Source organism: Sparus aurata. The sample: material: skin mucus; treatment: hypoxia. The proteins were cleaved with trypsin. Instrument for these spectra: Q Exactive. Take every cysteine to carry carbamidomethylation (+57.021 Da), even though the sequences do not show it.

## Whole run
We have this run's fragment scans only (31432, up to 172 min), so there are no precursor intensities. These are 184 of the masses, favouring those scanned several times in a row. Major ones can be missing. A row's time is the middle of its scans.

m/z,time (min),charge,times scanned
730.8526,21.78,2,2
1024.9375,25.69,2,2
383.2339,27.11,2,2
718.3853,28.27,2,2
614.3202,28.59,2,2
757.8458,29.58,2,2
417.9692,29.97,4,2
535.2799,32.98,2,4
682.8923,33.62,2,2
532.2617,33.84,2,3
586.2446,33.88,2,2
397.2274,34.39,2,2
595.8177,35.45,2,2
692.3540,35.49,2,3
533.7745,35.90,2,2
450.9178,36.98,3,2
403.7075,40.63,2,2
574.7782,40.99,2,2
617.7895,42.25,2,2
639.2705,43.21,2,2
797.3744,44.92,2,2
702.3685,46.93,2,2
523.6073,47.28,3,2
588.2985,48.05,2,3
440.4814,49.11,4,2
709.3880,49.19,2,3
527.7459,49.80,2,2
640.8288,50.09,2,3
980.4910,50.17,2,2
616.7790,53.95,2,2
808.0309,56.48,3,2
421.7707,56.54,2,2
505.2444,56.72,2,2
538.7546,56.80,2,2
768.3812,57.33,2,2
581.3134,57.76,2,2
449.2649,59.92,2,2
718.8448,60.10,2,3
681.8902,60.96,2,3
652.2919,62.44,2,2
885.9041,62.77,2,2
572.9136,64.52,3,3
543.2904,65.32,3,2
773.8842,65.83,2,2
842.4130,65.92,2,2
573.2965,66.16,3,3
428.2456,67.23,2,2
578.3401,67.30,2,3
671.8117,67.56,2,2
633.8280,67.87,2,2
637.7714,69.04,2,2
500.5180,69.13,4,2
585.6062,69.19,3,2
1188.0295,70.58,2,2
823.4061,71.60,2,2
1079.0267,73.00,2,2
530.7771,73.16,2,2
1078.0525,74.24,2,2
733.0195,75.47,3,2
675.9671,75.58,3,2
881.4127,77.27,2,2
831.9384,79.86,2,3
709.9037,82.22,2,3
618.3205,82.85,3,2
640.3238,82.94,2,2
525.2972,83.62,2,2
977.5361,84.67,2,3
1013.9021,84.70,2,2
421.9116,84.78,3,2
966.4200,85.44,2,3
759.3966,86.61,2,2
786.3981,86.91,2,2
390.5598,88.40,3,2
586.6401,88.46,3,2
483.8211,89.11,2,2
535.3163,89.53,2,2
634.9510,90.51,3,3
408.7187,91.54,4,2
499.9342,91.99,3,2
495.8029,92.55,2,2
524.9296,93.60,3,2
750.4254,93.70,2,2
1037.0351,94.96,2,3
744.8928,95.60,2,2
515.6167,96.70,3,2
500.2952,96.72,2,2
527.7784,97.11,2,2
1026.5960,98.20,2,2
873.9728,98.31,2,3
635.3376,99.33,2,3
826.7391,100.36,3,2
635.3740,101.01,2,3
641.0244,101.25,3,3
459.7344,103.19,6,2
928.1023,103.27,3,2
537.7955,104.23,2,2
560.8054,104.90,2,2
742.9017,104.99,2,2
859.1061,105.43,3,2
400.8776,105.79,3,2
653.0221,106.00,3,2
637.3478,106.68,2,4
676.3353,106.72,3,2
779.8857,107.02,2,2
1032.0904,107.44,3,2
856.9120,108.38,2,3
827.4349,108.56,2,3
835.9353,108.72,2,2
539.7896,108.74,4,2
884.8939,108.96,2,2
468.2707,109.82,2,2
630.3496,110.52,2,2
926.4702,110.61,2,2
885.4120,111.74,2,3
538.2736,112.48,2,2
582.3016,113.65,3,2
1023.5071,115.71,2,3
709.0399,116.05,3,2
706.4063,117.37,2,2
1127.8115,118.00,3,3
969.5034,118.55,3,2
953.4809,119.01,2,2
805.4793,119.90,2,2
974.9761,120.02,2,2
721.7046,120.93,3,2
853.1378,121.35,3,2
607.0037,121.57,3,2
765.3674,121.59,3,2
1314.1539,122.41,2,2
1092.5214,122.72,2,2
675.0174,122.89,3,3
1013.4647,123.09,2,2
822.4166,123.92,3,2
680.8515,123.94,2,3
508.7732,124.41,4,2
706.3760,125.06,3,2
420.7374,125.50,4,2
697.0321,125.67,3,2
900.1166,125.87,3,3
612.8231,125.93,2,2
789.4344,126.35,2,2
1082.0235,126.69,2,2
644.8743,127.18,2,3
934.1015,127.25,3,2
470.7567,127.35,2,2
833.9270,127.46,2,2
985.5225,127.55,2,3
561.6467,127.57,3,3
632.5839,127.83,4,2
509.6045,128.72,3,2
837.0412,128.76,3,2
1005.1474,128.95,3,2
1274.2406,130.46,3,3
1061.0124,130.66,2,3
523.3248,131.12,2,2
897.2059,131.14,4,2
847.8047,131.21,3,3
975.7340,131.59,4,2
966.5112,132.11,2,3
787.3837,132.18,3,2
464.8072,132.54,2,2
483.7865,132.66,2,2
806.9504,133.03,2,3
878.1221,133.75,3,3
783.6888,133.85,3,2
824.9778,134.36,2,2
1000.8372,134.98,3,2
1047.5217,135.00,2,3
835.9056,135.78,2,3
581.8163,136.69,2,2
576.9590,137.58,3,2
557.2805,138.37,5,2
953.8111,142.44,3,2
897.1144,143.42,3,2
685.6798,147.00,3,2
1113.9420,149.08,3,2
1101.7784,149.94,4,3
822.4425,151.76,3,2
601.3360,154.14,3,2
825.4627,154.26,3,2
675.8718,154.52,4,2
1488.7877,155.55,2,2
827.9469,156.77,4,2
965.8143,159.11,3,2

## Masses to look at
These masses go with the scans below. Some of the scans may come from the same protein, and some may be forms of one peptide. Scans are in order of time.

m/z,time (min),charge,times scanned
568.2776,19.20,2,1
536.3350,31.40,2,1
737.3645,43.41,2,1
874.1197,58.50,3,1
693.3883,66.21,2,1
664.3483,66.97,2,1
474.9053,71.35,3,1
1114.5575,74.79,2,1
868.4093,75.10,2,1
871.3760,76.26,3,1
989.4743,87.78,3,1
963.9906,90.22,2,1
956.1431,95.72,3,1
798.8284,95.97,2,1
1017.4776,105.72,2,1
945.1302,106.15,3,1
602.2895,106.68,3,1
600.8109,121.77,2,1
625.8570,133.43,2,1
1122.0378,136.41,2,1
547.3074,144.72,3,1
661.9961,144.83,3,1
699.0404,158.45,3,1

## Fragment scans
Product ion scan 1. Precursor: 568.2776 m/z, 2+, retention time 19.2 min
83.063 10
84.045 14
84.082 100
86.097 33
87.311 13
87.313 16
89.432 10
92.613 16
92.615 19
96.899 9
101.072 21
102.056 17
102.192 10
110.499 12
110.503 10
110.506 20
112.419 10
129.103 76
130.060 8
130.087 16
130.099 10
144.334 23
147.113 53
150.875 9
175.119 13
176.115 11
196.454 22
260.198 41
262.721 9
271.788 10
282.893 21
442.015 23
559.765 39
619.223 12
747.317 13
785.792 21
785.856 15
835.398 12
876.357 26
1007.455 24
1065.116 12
Assignments:
mz,ion
147.113,y1
260.198,y2
835.398,y7
1007.455,y9
747.317,b7
876.357,b8
129.103,y1-H2O
130.087,y1-NH3
559.765,p-NH3 2+
84.045,E-H2O immonium
84.082,K-NH3 immonium
86.097,L/I immonium
102.056,E immonium
Sequences that fit:
#1 KGDSTEEEIK (0.99)
From: 60S ribosomal protein L13 (RPL13, A0A671XSV9)

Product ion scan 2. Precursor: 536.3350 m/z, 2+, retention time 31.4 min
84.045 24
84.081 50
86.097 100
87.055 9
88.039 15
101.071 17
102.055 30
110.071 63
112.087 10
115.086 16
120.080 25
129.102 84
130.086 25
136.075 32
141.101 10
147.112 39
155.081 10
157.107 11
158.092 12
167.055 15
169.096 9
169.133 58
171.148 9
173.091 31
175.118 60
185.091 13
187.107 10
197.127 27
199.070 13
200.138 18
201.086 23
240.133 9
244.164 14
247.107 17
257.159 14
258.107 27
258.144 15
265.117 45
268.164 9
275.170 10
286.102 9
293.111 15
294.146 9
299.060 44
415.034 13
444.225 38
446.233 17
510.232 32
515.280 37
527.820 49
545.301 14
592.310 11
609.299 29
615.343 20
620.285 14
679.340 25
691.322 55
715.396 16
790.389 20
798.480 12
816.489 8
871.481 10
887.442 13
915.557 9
Assignments:
mz,ion
175.118,y1
816.489,y8
915.557,y9
798.480,b8
157.107,y1-H2O
158.092,y1-NH3
257.159,y2-NH3
527.820,p-NH3 2+
86.097,L/I immonium
112.087,R-NH3 immonium
Sequences that fit:
#1 RVVSTIAAVR (0.90)
From: Conserved oligomeric Golgi complex subunit 7 (COG7, A0A671WGS4)

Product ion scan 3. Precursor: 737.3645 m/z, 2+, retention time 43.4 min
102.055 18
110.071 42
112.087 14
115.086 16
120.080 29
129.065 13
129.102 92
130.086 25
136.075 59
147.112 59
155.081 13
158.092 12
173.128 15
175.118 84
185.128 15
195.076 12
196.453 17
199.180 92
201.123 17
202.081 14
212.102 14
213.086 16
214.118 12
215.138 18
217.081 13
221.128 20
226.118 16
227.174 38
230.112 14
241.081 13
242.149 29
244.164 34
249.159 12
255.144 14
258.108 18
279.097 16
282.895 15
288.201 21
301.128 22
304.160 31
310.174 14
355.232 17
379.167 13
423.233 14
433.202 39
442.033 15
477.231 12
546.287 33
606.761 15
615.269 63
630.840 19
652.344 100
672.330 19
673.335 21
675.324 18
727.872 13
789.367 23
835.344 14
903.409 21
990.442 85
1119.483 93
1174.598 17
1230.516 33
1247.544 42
Assignments:
mz,ion
175.118,y1
304.160,y2
433.202,y3
546.287,y4
675.324,y5
789.367,y6
903.409,y7
990.442,y8
1119.483,y9
1247.544,y10
227.174,b2
355.232,b3
158.092,y1-NH3
1230.516,y10-NH3
615.269,y10-H2O 2+
199.180,a2
202.081,int(SN)
217.081,int(ES)
230.112,int(QE-CO)
242.149,int(LQ)
258.108,int(QE)
102.055,E immonium
112.087,R-NH3 immonium
Sequences that fit:
#1 LLQESNNELEER (0.99)
From: Kinesin-like protein (KIF3A, A0A671X2K2)

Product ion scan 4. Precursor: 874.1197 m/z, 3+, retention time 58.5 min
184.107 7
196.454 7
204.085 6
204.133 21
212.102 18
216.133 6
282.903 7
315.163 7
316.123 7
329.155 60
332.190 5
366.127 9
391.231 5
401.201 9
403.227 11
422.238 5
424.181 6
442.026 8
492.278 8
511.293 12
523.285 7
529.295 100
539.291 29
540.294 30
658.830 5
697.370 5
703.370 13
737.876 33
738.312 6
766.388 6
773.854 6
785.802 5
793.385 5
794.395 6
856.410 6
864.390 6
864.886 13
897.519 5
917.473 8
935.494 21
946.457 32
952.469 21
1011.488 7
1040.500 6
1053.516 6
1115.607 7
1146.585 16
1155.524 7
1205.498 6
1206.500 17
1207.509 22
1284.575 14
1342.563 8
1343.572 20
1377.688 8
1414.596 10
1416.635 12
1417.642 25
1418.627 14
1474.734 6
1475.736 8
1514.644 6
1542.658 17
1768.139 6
Assignments:
mz,ion
529.295,y5
952.469,y9
1053.516,y10
1377.688,y13
1474.734,y14
737.876,y14 2+
316.123,b4
935.494,b10
1146.585,b12
216.133,y2-H2O
917.473,b10-H2O
391.231,int(PPPV)
422.238,int(PPNL)
424.181,int(PNPD)
492.278,int(PPPVT)
523.285,int(PPNLT)
1475.736,y14 isotope
Sequences that fit:
#1 GGNSKPPPVTPNPPNLTPNPDPPTSK (0.90)
From: RING-type E3 ubiquitin transferase (ZNF598, A0A671X8I0)

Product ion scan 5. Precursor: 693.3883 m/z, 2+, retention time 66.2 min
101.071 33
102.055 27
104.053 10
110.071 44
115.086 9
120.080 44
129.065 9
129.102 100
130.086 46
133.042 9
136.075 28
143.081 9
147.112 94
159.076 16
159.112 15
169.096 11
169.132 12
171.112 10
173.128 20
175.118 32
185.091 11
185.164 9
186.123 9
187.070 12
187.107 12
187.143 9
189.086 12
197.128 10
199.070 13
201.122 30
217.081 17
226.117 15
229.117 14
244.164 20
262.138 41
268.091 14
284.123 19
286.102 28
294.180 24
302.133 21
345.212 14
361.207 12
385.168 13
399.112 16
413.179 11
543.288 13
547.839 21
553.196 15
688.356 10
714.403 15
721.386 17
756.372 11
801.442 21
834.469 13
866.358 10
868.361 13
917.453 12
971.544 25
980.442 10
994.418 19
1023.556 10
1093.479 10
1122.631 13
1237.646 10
Assignments:
mz,ion
147.112,y1
345.212,y3
688.356,y6
801.442,y7
971.544,y9
187.107,b2
302.133,b3
129.102,y1-H2O
130.086,y1-NH3
169.096,b2-H2O
284.123,b3-H2O
159.112,a2
101.071,Q immonium
Sequences that fit:
#1 VSDIGILQQSPTK (0.99)
From: SLIT and NTRK-like family, member 6 (SLITRK6, A0A671YYN9)

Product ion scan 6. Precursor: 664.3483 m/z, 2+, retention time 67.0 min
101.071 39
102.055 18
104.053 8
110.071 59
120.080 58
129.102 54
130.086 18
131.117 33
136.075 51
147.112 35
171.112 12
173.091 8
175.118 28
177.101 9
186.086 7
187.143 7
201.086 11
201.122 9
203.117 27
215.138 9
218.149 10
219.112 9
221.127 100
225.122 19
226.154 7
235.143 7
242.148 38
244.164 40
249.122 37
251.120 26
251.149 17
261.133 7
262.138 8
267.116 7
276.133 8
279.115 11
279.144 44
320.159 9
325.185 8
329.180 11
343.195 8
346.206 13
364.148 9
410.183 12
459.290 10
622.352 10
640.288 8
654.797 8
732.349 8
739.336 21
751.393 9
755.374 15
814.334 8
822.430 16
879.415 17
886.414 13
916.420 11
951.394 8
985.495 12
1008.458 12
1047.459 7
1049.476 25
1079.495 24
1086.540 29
Assignments:
mz,ion
147.112,y1
218.149,y2
346.206,y3
459.290,y4
622.352,y5
751.393,y6
822.430,y7
985.495,y8
1086.540,y9
242.148,b2
343.195,b3
129.102,y1-H2O
130.086,y1-NH3
201.122,y2-NH3
329.180,y3-NH3
225.122,b2-NH3
325.185,b3-H2O
364.148,int(YAE)
101.071,Q immonium
102.055,E immonium
136.075,Y immonium
Sequences that fit:
#1 IQTYAEYIQAK (0.99)
From: Poly(A)-specific ribonuclease PARN (PARN, A0A671TQS3)

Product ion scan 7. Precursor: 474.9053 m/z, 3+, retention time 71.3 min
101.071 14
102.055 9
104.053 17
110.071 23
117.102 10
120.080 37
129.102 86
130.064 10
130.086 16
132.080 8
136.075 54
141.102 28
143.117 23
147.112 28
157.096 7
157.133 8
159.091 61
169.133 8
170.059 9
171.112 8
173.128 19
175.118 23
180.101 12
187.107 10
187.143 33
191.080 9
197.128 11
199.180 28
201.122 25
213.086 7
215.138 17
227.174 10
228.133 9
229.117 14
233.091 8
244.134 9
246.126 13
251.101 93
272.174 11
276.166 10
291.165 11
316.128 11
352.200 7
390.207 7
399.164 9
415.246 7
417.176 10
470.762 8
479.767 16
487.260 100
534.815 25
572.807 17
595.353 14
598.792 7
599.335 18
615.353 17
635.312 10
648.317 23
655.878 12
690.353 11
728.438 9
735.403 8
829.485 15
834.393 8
Assignments: none
Sequences that fit: unassigned

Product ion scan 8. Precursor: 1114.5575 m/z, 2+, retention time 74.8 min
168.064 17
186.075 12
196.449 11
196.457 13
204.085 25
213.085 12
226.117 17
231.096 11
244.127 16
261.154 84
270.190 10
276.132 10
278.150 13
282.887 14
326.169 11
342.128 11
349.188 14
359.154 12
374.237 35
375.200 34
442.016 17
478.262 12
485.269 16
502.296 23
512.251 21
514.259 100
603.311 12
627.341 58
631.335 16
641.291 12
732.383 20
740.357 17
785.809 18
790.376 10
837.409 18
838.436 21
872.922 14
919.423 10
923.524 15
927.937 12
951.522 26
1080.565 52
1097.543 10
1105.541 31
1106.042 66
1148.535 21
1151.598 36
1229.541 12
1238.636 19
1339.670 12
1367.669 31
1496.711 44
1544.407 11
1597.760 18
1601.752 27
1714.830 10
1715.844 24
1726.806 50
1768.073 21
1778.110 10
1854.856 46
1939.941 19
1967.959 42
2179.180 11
Assignments:
mz,ion
261.154,y2
374.237,y3
502.296,y4
631.335,y5
732.383,y6
1148.535,y10
1601.752,y14
1714.830,y15
270.190,b2
514.259,b4
627.341,b5
838.436,b7
951.522,b8
1080.565,b9
1151.598,b10
1238.636,b11
1367.669,b12
1496.711,b13
1597.760,b14
1726.806,b15
1854.856,b16
927.937,b16 2+
1967.959,b17
244.127,y2-NH3
485.269,y4-NH3
790.376,b14-H2O 2+
919.423,b16-NH3 2+
923.524,a8
1339.670,a12
1939.941,a17
1105.541,p-H2O 2+
1106.042,p-NH3 2+
213.085,int(ET-H2O)
231.096,int(ET)
326.169,int(DLP)
359.154,int(TEQ)
Sequences that fit:
#1 IREDLPNLEASEETEQINK (0.99)
From: Vacuolar protein sorting-associated protein 35 (VPS35, A0A671U9A4)

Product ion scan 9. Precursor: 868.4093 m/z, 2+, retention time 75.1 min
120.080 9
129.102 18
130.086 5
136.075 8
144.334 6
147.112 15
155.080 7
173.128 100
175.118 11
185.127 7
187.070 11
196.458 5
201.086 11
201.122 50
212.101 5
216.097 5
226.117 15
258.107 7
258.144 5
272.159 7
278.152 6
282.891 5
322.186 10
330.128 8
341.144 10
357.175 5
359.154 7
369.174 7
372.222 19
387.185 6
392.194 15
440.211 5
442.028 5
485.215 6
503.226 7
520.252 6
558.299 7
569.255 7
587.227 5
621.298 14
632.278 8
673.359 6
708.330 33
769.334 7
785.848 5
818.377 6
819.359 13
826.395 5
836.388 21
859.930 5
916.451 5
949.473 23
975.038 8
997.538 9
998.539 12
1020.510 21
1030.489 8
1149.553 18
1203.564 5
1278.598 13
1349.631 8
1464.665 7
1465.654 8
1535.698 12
Assignments:
mz,ion
147.112,y1
278.152,y2
392.194,y3
520.252,y4
621.298,y5
708.330,y6
836.388,y7
949.473,y8
1020.510,y9
1149.553,y10
1278.598,y11
1349.631,y12
1464.665,y13
1535.698,y14
201.122,b2
272.159,b3
387.185,b4
129.102,y1-H2O
130.086,y1-NH3
503.226,y4-NH3
818.377,y7-H2O
819.359,y7-NH3
369.174,b4-H2O
440.211,b5-H2O
569.255,b6-H2O
769.334,b8-H2O
173.128,a2
185.127,int(AL)
187.070,int(AD)
201.086,int(AE)
216.097,int(QS)
258.107,int(ADA)
330.128,int(AEE)
357.175,int(VADA)
Sequences that fit:
#1 TVADAEEALQSTQNMK (0.99)
From: Nucleolin-like (LOC115573135, A0A671XDQ5)

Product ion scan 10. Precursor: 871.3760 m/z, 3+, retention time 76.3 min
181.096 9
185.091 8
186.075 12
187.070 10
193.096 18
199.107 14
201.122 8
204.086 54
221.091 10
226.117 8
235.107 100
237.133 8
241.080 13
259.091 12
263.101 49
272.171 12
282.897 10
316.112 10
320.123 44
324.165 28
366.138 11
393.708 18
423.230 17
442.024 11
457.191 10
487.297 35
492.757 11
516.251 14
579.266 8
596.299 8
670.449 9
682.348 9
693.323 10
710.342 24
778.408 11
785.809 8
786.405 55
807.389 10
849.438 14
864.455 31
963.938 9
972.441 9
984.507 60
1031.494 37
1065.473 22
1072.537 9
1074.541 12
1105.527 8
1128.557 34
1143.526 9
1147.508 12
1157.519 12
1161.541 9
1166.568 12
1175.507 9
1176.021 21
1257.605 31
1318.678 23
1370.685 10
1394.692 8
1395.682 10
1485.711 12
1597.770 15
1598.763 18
Assignments:
mz,ion
272.171,y2
487.297,y4
786.405,y7
393.708,y7 2+
984.507,y9
492.757,y9 2+
1128.557,y11
1257.605,y12
1370.685,y13
1485.711,y14
972.441,y18 2+
1065.473,y20 2+
1175.507,y22 2+
263.101,b2
320.123,b3
235.107,a2
181.096,int(PT-H2O)
185.091,int(SP)
187.070,int(GE)
193.096,int(GY-CO)
199.107,int(PT)
221.091,int(GY)
241.080,int(EE-H2O)
259.091,int(EE)
316.112,int(GEE)
Sequences that fit:
#1 DFGYGEEEEADIEGSPTPSDSKPR (0.90)
From: Ras-related GTP-binding protein (rragca, A0A671WAA9)

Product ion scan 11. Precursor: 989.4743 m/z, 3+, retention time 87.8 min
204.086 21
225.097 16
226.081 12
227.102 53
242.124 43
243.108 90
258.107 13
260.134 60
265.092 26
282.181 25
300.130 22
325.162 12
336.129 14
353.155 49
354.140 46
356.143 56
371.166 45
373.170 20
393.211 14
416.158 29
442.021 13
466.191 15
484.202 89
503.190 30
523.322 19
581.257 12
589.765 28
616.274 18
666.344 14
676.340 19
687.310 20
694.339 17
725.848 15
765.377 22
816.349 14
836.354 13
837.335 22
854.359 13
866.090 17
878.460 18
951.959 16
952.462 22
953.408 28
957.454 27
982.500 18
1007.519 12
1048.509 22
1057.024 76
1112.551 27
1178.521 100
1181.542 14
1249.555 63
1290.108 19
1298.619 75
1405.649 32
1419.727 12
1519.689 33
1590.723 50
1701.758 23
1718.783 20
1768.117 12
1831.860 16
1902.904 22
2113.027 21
Assignments:
mz,ion
416.158,y3
503.190,y4
616.274,y5
687.310,y6
816.349,y7
953.408,y8
1178.521,y10
589.765,y10 2+
1249.555,y11
1405.649,y13
1519.689,y14
1590.723,y15
1718.783,y16
1831.860,y17
1902.904,y18
951.959,y18 2+
2113.027,y20
1057.024,y20 2+
1298.619,y24 2+
243.108,b3
371.166,b4
854.359,b8
581.257,y10-NH3 2+
1701.758,y16-NH3
1048.509,y20-NH3 2+
1290.108,y24-NH3 2+
225.097,b3-H2O
226.081,b3-NH3
353.155,b4-H2O
354.140,b4-NH3
836.354,b8-H2O
837.335,b8-NH3
227.102,int(PE)
258.107,int(EQ)
282.181,int(PIA)
300.130,int(NGQ)
356.143,int(PEE)
484.202,int(QPEE)
523.322,int(PIALQ)
676.340,int(PQHEAL)
694.339,int(PEEQPI)
952.462,y18 2+ isotope
Sequences that fit:
#1 ANGQPEEQPIALQANGVAPQHEALSHEM (0.98)
From: Septin 9b (SEPTIN9, A0A671V9H4)

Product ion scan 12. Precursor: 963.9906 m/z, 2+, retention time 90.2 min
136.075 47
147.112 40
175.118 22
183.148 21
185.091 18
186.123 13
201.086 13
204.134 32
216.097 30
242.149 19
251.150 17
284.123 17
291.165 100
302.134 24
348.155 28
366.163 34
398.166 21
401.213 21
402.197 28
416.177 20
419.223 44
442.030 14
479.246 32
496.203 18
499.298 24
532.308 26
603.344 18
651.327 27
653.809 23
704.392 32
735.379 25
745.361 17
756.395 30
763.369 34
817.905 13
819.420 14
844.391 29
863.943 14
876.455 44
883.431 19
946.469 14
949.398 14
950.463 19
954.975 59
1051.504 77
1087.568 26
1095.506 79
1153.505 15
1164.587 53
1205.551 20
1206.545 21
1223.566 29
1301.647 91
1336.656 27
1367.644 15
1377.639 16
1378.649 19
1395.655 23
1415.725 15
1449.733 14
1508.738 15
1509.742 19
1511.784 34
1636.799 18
Assignments:
mz,ion
147.112,y1
204.134,y2
291.165,y3
419.223,y4
532.308,y5
603.344,y6
704.392,y7
819.420,y8
950.463,y9
1051.504,y10
1164.587,y11
1301.647,y12
651.327,y12 2+
1511.784,y14
756.395,y14 2+
863.943,y16 2+
201.086,b2
302.134,b3
416.177,b4
763.369,b7
876.455,b8
1223.566,b11
1395.655,b13
1508.738,b14
1636.799,b15
186.123,y2-H2O
401.213,y4-H2O
402.197,y4-NH3
284.123,b3-H2O
398.166,b4-H2O
496.203,b5-NH3
745.361,b7-H2O
1205.551,b11-H2O
1206.545,b11-NH3
653.809,b12-H2O 2+
1377.639,b13-H2O
735.379,a7
954.975,p-H2O 2+
216.097,int(TN)
242.149,int(LQ)
251.150,int(IH)
1378.649,b13-H2O isotope
1509.742,b14 isotope
Sequences that fit:
#1 EATNPIHLTMDTALQSGK (0.90)
From: Eukaryotic translation initiation factor 3 subunit F (EIF3F, A0A671UPF0)

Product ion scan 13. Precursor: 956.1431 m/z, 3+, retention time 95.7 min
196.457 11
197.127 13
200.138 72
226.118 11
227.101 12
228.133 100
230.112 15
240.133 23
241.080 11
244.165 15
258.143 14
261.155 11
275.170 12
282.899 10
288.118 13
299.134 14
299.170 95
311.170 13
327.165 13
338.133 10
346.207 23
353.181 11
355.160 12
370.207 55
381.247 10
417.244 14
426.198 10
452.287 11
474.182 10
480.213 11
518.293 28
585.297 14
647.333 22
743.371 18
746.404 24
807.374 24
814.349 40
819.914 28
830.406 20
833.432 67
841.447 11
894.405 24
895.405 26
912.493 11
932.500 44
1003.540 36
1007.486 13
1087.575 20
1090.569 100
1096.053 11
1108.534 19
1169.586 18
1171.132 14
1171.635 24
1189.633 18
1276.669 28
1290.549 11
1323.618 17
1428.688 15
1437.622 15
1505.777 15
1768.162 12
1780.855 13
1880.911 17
Assignments:
mz,ion
275.170,y2
346.207,y3
417.244,y4
518.293,y5
647.333,y6
746.404,y7
833.432,y8
932.500,y9
1003.540,y10
1090.569,y11
1189.633,y12
1276.669,y13
1505.777,y15
1780.855,y18
228.133,b2
299.170,b3
370.207,b4
258.143,y2-NH3
1171.635,y12-H2O
353.181,b4-NH3
200.138,a2
230.112,int(TQ)
240.133,int(AAP)
327.165,int(AAPS)
Sequences that fit:
#1 NIAAPSTSVSSASGMTQSVSAVSVETAAQK (0.99)
From: RING-type E3 ubiquitin transferase (ZNF598, A0A671X8I0)

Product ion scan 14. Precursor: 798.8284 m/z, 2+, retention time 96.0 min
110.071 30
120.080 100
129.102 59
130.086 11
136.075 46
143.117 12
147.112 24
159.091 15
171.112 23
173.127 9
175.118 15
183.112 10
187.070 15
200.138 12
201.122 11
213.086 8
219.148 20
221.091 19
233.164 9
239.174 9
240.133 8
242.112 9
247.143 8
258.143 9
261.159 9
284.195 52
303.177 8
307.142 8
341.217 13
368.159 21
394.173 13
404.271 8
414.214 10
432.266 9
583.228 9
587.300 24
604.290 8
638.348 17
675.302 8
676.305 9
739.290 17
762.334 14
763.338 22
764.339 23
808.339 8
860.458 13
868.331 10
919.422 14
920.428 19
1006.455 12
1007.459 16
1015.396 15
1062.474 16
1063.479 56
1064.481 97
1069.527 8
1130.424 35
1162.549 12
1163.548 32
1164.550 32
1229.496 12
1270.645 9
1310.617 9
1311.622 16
Assignments:
mz,ion
147.112,y1
307.142,y2
394.173,y3
739.290,y6
868.331,y7
1015.396,y8
1130.424,y9
1229.496,y10
221.091,b2
368.159,b3
129.102,y1-H2O
130.086,y1-NH3
120.080,F immonium
136.075,Y immonium
Sequences that fit:
#1 YGFVDFESEESCK (0.99)
From: Nucleolin-like (LOC115573135, A0A671XDQ5)

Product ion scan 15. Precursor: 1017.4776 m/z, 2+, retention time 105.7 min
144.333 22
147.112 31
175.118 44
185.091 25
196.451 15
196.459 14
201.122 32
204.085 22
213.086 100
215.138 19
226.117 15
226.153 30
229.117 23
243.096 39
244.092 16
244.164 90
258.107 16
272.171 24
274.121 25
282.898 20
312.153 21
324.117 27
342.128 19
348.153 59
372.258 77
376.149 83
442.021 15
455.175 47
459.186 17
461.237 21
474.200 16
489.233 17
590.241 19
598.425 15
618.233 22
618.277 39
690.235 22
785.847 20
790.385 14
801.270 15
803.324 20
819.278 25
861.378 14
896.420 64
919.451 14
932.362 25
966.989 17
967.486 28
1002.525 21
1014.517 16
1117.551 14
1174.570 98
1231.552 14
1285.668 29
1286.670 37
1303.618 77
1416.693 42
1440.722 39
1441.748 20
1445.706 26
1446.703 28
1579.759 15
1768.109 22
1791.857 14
Assignments:
mz,ion
147.112,y1
244.164,y2
372.258,y3
598.425,y5
1002.525,y8
1117.551,y9
1174.570,y10
1303.618,y11
1416.693,y12
1579.759,y13
790.385,y13 2+
896.420,y15 2+
243.096,b2
455.175,b4
618.233,b5
226.153,y2-H2O
312.153,a3
590.241,a5
324.117,int(EPD-H2O)
342.128,int(EPD)
376.149,int(PDY)
489.233,int(PDYL)
618.277,int(PDYLE)
Sequences that fit:
#1 [Acetyl]-AEPDYLEGDCDELIKPK (0.90)
From: Family with sequence similarity 107 member B (fam107b, A0A671VKJ3)

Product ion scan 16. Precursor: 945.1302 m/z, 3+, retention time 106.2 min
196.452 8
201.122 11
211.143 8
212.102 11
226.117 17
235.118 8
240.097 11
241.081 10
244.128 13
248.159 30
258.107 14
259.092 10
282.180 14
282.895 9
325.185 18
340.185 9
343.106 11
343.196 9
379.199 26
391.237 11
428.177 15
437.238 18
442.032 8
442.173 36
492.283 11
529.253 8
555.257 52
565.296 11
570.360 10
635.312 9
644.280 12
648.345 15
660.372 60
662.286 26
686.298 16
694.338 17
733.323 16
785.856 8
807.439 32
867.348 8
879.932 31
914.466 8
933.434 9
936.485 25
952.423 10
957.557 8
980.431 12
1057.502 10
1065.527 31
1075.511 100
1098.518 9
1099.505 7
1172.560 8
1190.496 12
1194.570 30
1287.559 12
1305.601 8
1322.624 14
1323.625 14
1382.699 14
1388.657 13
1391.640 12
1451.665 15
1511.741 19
Assignments:
mz,ion
248.159,y2
379.199,y3
492.283,y4
660.372,y6
807.439,y7
936.485,y8
1065.527,y9
1194.570,y10
1322.624,y11
1451.665,y12
879.932,y15 2+
244.128,b3
343.196,b4
648.345,b7
1075.511,b11
1172.560,b12
635.312,b13 2+
1382.699,b14
1511.741,b15
1305.601,y11-NH3
226.117,b3-H2O
325.185,b4-H2O
1057.502,b11-H2O
529.253,b11-H2O 2+
201.122,int(TV)
211.143,int(PL)
212.102,int(PN)
235.118,int(PH)
240.097,int(EQ-H2O)
241.081,int(EE-H2O)
258.107,int(EQ)
259.092,int(EE)
282.180,int(PAL)
340.185,int(PLE)
428.177,int(PNTD)
437.238,int(PPLE)
565.296,int(PPLEQ)
662.286,int(PHPNTD)
694.338,int(PPLEQE)
1323.625,y11 isotope
Sequences that fit:
#1 AATVAPHPNTDPPLEQEEEFPALMTK (0.99)
From: RING-type E3 ubiquitin transferase (ZNF598, A0A671X8I0)

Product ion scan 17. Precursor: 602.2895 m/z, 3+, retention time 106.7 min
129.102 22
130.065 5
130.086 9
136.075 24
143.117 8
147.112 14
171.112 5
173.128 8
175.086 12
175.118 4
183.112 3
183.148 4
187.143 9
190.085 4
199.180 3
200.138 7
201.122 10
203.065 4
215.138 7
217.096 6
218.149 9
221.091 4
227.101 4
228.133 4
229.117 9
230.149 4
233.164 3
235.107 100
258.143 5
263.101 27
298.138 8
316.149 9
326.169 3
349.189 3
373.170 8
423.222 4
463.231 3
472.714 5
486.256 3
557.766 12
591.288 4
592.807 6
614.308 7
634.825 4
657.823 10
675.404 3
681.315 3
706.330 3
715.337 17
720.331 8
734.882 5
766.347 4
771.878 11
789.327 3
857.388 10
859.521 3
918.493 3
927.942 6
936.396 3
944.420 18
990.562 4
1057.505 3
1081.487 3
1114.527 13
Assignments:
mz,ion
147.112,y1
218.149,y2
349.189,y3
463.231,y4
591.288,y5
720.331,y6
857.388,y7
944.420,y8
472.714,y8 2+
1057.505,y9
1114.527,y10
557.766,y10 2+
614.308,y11 2+
657.823,y12 2+
715.337,y13 2+
771.878,y14 2+
263.101,b2
129.102,y1-H2O
130.086,y1-NH3
200.138,y2-H2O
201.122,y2-NH3
706.330,y13-H2O 2+
235.107,a2
143.117,int(LG-CO)
171.112,int(LG)
203.065,int(DS)
229.117,int(ID)
258.143,int(SLG)
298.138,int(IDS-H2O)
316.149,int(IDS)
373.170,int(DSLG)
Sequences that fit:
#1 DFIDSLGLSHEQNMAK (0.99)
From: Eukaryotic translation initiation factor 3 subunit M (EIF3M, A0A671VKU3)

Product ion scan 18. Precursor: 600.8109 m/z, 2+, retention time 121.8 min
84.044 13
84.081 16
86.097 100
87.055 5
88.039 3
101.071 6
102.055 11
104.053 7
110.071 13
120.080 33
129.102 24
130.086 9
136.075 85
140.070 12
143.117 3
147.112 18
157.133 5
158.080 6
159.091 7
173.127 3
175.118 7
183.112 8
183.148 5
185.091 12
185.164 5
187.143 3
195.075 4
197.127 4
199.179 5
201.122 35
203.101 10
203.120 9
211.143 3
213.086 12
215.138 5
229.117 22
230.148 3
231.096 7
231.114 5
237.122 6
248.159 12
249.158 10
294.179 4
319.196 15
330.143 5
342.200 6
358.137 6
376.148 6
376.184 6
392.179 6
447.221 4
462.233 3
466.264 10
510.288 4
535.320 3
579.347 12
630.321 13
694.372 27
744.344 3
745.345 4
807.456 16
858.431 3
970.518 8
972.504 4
Assignments:
mz,ion
147.112,y1
248.159,y2
319.196,y3
466.264,y4
579.347,y5
694.372,y6
807.456,y7
970.518,y8
231.096,b2
129.102,y1-H2O
130.086,y1-NH3
230.148,y2-H2O
213.086,b2-H2O
376.148,b3-H2O
102.055,a1
203.101,a2
201.122,int(LD-CO)
229.117,int(LD)
342.200,int(LDL)
376.184,int(DLF)
392.179,int(YLD)
447.221,int(DLFA)
84.044,E-H2O immonium
84.081,K-NH3 immonium
86.097,L/I immonium
88.039,D immonium
120.080,F immonium
136.075,Y immonium
Sequences that fit:
#1 ETYLDLFATK (0.99)
From: KH domain-containing, RNA-binding, signal transduction-associated protein 1 (KHDRBS1, A0A671XDZ3)

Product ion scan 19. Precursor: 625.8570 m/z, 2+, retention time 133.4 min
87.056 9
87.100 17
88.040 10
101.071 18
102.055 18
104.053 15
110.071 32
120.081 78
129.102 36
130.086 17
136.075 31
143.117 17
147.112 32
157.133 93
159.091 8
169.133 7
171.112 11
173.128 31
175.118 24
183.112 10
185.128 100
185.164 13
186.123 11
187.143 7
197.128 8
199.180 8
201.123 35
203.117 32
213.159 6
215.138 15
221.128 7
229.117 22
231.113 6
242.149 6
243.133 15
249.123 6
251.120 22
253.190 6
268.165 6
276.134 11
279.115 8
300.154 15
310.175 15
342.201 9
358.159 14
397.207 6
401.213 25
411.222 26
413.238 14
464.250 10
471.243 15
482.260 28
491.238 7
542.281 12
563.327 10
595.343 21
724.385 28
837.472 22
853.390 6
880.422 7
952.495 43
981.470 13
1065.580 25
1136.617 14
Assignments: none
Sequences that fit: no peptide assigned

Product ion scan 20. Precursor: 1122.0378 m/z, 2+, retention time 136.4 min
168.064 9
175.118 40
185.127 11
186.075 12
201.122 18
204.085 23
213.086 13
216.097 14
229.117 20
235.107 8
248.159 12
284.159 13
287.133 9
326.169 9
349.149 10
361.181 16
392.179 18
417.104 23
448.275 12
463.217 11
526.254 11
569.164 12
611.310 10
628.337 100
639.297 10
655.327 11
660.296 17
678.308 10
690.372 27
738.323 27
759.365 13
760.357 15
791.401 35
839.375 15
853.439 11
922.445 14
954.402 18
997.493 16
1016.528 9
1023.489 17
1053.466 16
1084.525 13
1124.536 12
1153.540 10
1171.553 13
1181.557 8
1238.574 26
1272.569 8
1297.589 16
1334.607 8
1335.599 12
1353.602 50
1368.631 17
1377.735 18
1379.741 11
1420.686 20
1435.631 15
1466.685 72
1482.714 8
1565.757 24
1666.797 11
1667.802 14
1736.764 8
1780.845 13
Assignments:
mz,ion
526.254,y4
738.323,y6
839.375,y7
954.402,y8
1053.466,y9
1297.589,y11
1368.631,y12
284.159,b3-H2O
Sequences that fit:
#1 LTSMQNSLAMLVDTPDYSEK (0.90)
From: Conserved oligomeric Golgi complex subunit 7 (COG7, A0A671WGS4)

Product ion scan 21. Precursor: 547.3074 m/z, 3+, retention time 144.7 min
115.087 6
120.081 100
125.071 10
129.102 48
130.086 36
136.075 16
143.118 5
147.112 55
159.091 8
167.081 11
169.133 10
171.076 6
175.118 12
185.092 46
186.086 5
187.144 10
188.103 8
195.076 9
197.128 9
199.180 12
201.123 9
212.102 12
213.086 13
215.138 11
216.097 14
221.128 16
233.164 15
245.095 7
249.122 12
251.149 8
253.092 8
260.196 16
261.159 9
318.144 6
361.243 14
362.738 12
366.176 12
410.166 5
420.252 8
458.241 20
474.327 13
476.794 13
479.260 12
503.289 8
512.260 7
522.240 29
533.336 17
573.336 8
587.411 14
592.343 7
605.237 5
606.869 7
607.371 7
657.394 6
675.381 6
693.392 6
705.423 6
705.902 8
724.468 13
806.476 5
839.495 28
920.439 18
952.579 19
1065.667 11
Assignments:
mz,ion
147.112,y1
260.196,y2
361.243,y3
474.327,y4
587.411,y5
724.468,y6
362.738,y6 2+
839.495,y7
420.252,y7 2+
952.579,y8
476.794,y8 2+
1065.667,y9
533.336,y9 2+
606.869,y10 2+
657.394,y11 2+
213.086,b2
129.102,y1-H2O
130.086,y1-NH3
705.902,y12-NH3 2+
195.076,b2-H2O
410.166,b4-H2O
185.092,a2
187.144,int(LT-CO)
188.103,int(NT-CO)
197.128,int(LT-H2O)
212.102,int(PN)
215.138,int(LT)
216.097,int(NT)
221.128,int(TF-CO)
233.164,int(FL-CO)
249.122,int(TF)
251.149,int(HL)
253.092,int(DH)
261.159,int(FL)
366.176,int(IDH)
479.260,int(LIDH)
120.081,F immonium
607.371,y10 2+ isotope
Sequences that fit:
#1 DPNTFLIDHLLTLK (0.99)
From: Eukaryotic translation initiation factor 3 subunit M (EIF3M, A0A671VKU3)

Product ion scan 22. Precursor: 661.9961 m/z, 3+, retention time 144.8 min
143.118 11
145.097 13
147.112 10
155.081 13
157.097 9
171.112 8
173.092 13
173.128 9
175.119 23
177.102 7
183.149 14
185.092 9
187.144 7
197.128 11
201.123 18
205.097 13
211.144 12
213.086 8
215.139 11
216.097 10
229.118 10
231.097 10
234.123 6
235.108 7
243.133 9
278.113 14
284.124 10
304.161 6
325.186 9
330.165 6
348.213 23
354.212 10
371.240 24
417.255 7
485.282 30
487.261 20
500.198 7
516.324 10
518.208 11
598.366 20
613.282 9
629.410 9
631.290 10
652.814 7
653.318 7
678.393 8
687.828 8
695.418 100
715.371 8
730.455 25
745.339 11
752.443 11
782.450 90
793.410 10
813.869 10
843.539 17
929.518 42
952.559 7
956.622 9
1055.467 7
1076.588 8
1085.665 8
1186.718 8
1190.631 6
Assignments:
mz,ion
175.119,y1
371.240,y3
485.282,y4
598.366,y5
695.418,y6
348.213,y6 2+
782.450,y7
929.518,y8
1076.588,y9
1190.631,y10
173.092,b2
518.208,b5
631.290,b6
1055.467,b9
354.212,y3-NH3
678.393,y6-NH3
155.081,b2-H2O
284.124,b3-H2O
500.198,b5-H2O
613.282,b6-H2O
145.097,a2
157.097,int(SP-CO)
183.149,int(PL-CO)
185.092,int(SP)
197.128,int(PV)
201.123,int(DI-CO)
211.144,int(PL)
213.086,int(TE-H2O)
229.118,int(DI)
231.097,int(TE)
235.108,int(FS)
278.113,int(YN)
325.186,int(PLN)
330.165,int(TDI)
Sequences that fit:
#1 ATETDIYNFFSPLNPVR (0.99)
From: Heterogeneous nuclear ribonucleoprotein H1 (hnrnph1, A0A671U8X9)

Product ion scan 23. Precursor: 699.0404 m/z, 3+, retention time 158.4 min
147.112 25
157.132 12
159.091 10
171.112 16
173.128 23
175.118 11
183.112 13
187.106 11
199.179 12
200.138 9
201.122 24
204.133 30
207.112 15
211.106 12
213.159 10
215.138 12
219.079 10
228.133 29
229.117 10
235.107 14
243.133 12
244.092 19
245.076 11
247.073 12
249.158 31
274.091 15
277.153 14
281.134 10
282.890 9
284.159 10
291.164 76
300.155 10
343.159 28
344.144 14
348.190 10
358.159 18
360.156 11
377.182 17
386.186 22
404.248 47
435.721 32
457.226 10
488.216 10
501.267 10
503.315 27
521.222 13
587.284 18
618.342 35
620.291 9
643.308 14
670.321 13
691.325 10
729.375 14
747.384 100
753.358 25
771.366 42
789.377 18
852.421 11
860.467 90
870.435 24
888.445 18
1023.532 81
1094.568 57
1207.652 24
Assignments:
mz,ion
147.112,y1
204.133,y2
291.164,y3
404.248,y4
503.315,y5
618.342,y6
747.384,y7
860.467,y8
1023.532,y9
1094.568,y10
1207.652,y11
228.133,b2
343.159,b3
587.284,b5
789.377,b7
888.445,b8
187.106,y2-NH3
729.375,y7-H2O
211.106,b2-NH3
670.321,b6-H2O
771.366,b7-H2O
870.435,b8-H2O
200.138,a2
173.128,int(TV-CO)
183.112,int(TV-H2O)
201.122,int(TV)
207.112,int(AY-CO)
213.159,int(VL)
215.138,int(LT)
219.079,int(DM-CO)
235.107,int(AY)
243.133,int(IE)
244.092,int(QD)
245.076,int(ED)
247.073,int(DM)
249.158,int(YI-CO)
277.153,int(YI)
344.144,int(EDV)
348.190,int(LAY)
358.159,int(IED)
360.156,int(DML)
457.226,int(IEDV)
488.216,int(QDML)
521.222,int(YIED)
Sequences that fit:
#1 VQDMLTTVLAYIEDVLSGK (0.99)
From: Eukaryotic translation initiation factor 3 subunit F (EIF3F, A0A671UPF0)

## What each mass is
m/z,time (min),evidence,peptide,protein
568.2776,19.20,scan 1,KGDSTEEEIK,RPL13
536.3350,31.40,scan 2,RVVSTIAAVR,COG7
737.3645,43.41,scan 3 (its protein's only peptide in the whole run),LLQESNNELEER,KIF3A (rests on one peptide)
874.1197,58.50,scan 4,GGNSKPPPVTPNPPNLTPNPDPPTSK,ZNF598
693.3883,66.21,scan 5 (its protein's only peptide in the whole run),VSDIGILQQSPTK,SLITRK6 (rests on one peptide)
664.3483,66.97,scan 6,IQTYAEYIQAK,PARN
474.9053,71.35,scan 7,unassigned,-
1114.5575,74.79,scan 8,IREDLPNLEASEETEQINK,VPS35
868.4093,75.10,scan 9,TVADAEEALQSTQNMK,Nucleolin-like (A0A671XDQ5)
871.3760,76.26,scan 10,DFGYGEEEEADIEGSPTPSDSKPR,rragca
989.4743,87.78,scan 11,ANGQPEEQPIALQANGVAPQHEALSHEM,SEPTIN9
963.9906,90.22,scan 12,EATNPIHLTMDTALQSGK,EIF3F
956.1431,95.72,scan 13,NIAAPSTSVSSASGMTQSVSAVSVETAAQK,ZNF598
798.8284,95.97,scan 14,YGFVDFESEESCK,Nucleolin-like (A0A671XDQ5)
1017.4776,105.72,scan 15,[Acetyl]-AEPDYLEGDCDELIKPK,fam107b
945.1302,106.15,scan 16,AATVAPHPNTDPPLEQEEEFPALMTK,ZNF598
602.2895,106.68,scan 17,DFIDSLGLSHEQNMAK,EIF3M
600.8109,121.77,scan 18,ETYLDLFATK,KHDRBS1
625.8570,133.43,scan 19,unassigned,-
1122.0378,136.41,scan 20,LTSMQNSLAMLVDTPDYSEK,COG7
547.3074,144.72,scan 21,DPNTFLIDHLLTLK,EIF3M
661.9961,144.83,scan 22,ATETDIYNFFSPLNPVR,hnrnph1
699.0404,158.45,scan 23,VQDMLTTVLAYIEDVLSGK,EIF3F

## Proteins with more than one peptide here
- Scans 2 and 20: 2 peptides of Conserved oligomeric Golgi complex subunit 7 (COG7, A0A671WGS4). These scans cover residues 153-172 and 758-767 of its 771 residues.
- Scans 4, 13 and 16: 3 peptides of RING-type E3 ubiquitin transferase (ZNF598, A0A671X8I0). These scans cover residues 588-613, 623-652 and 691-716 of its 949 residues.
- Scans 9 and 14: 2 peptides of Nucleolin-like (LOC115573135, A0A671XDQ5). These scans cover residues 417-432 and 521-533 of its 620 residues.
- Scans 12 and 23: 2 peptides of Eukaryotic translation initiation factor 3 subunit F (EIF3F, A0A671UPF0). These scans cover residues 117-134 and 203-221 of its 281 residues.
- Scans 17 and 21: 2 peptides of Eukaryotic translation initiation factor 3 subunit M (EIF3M, A0A671VKU3). These scans cover residues 214-227 and 261-276 of its 375 residues.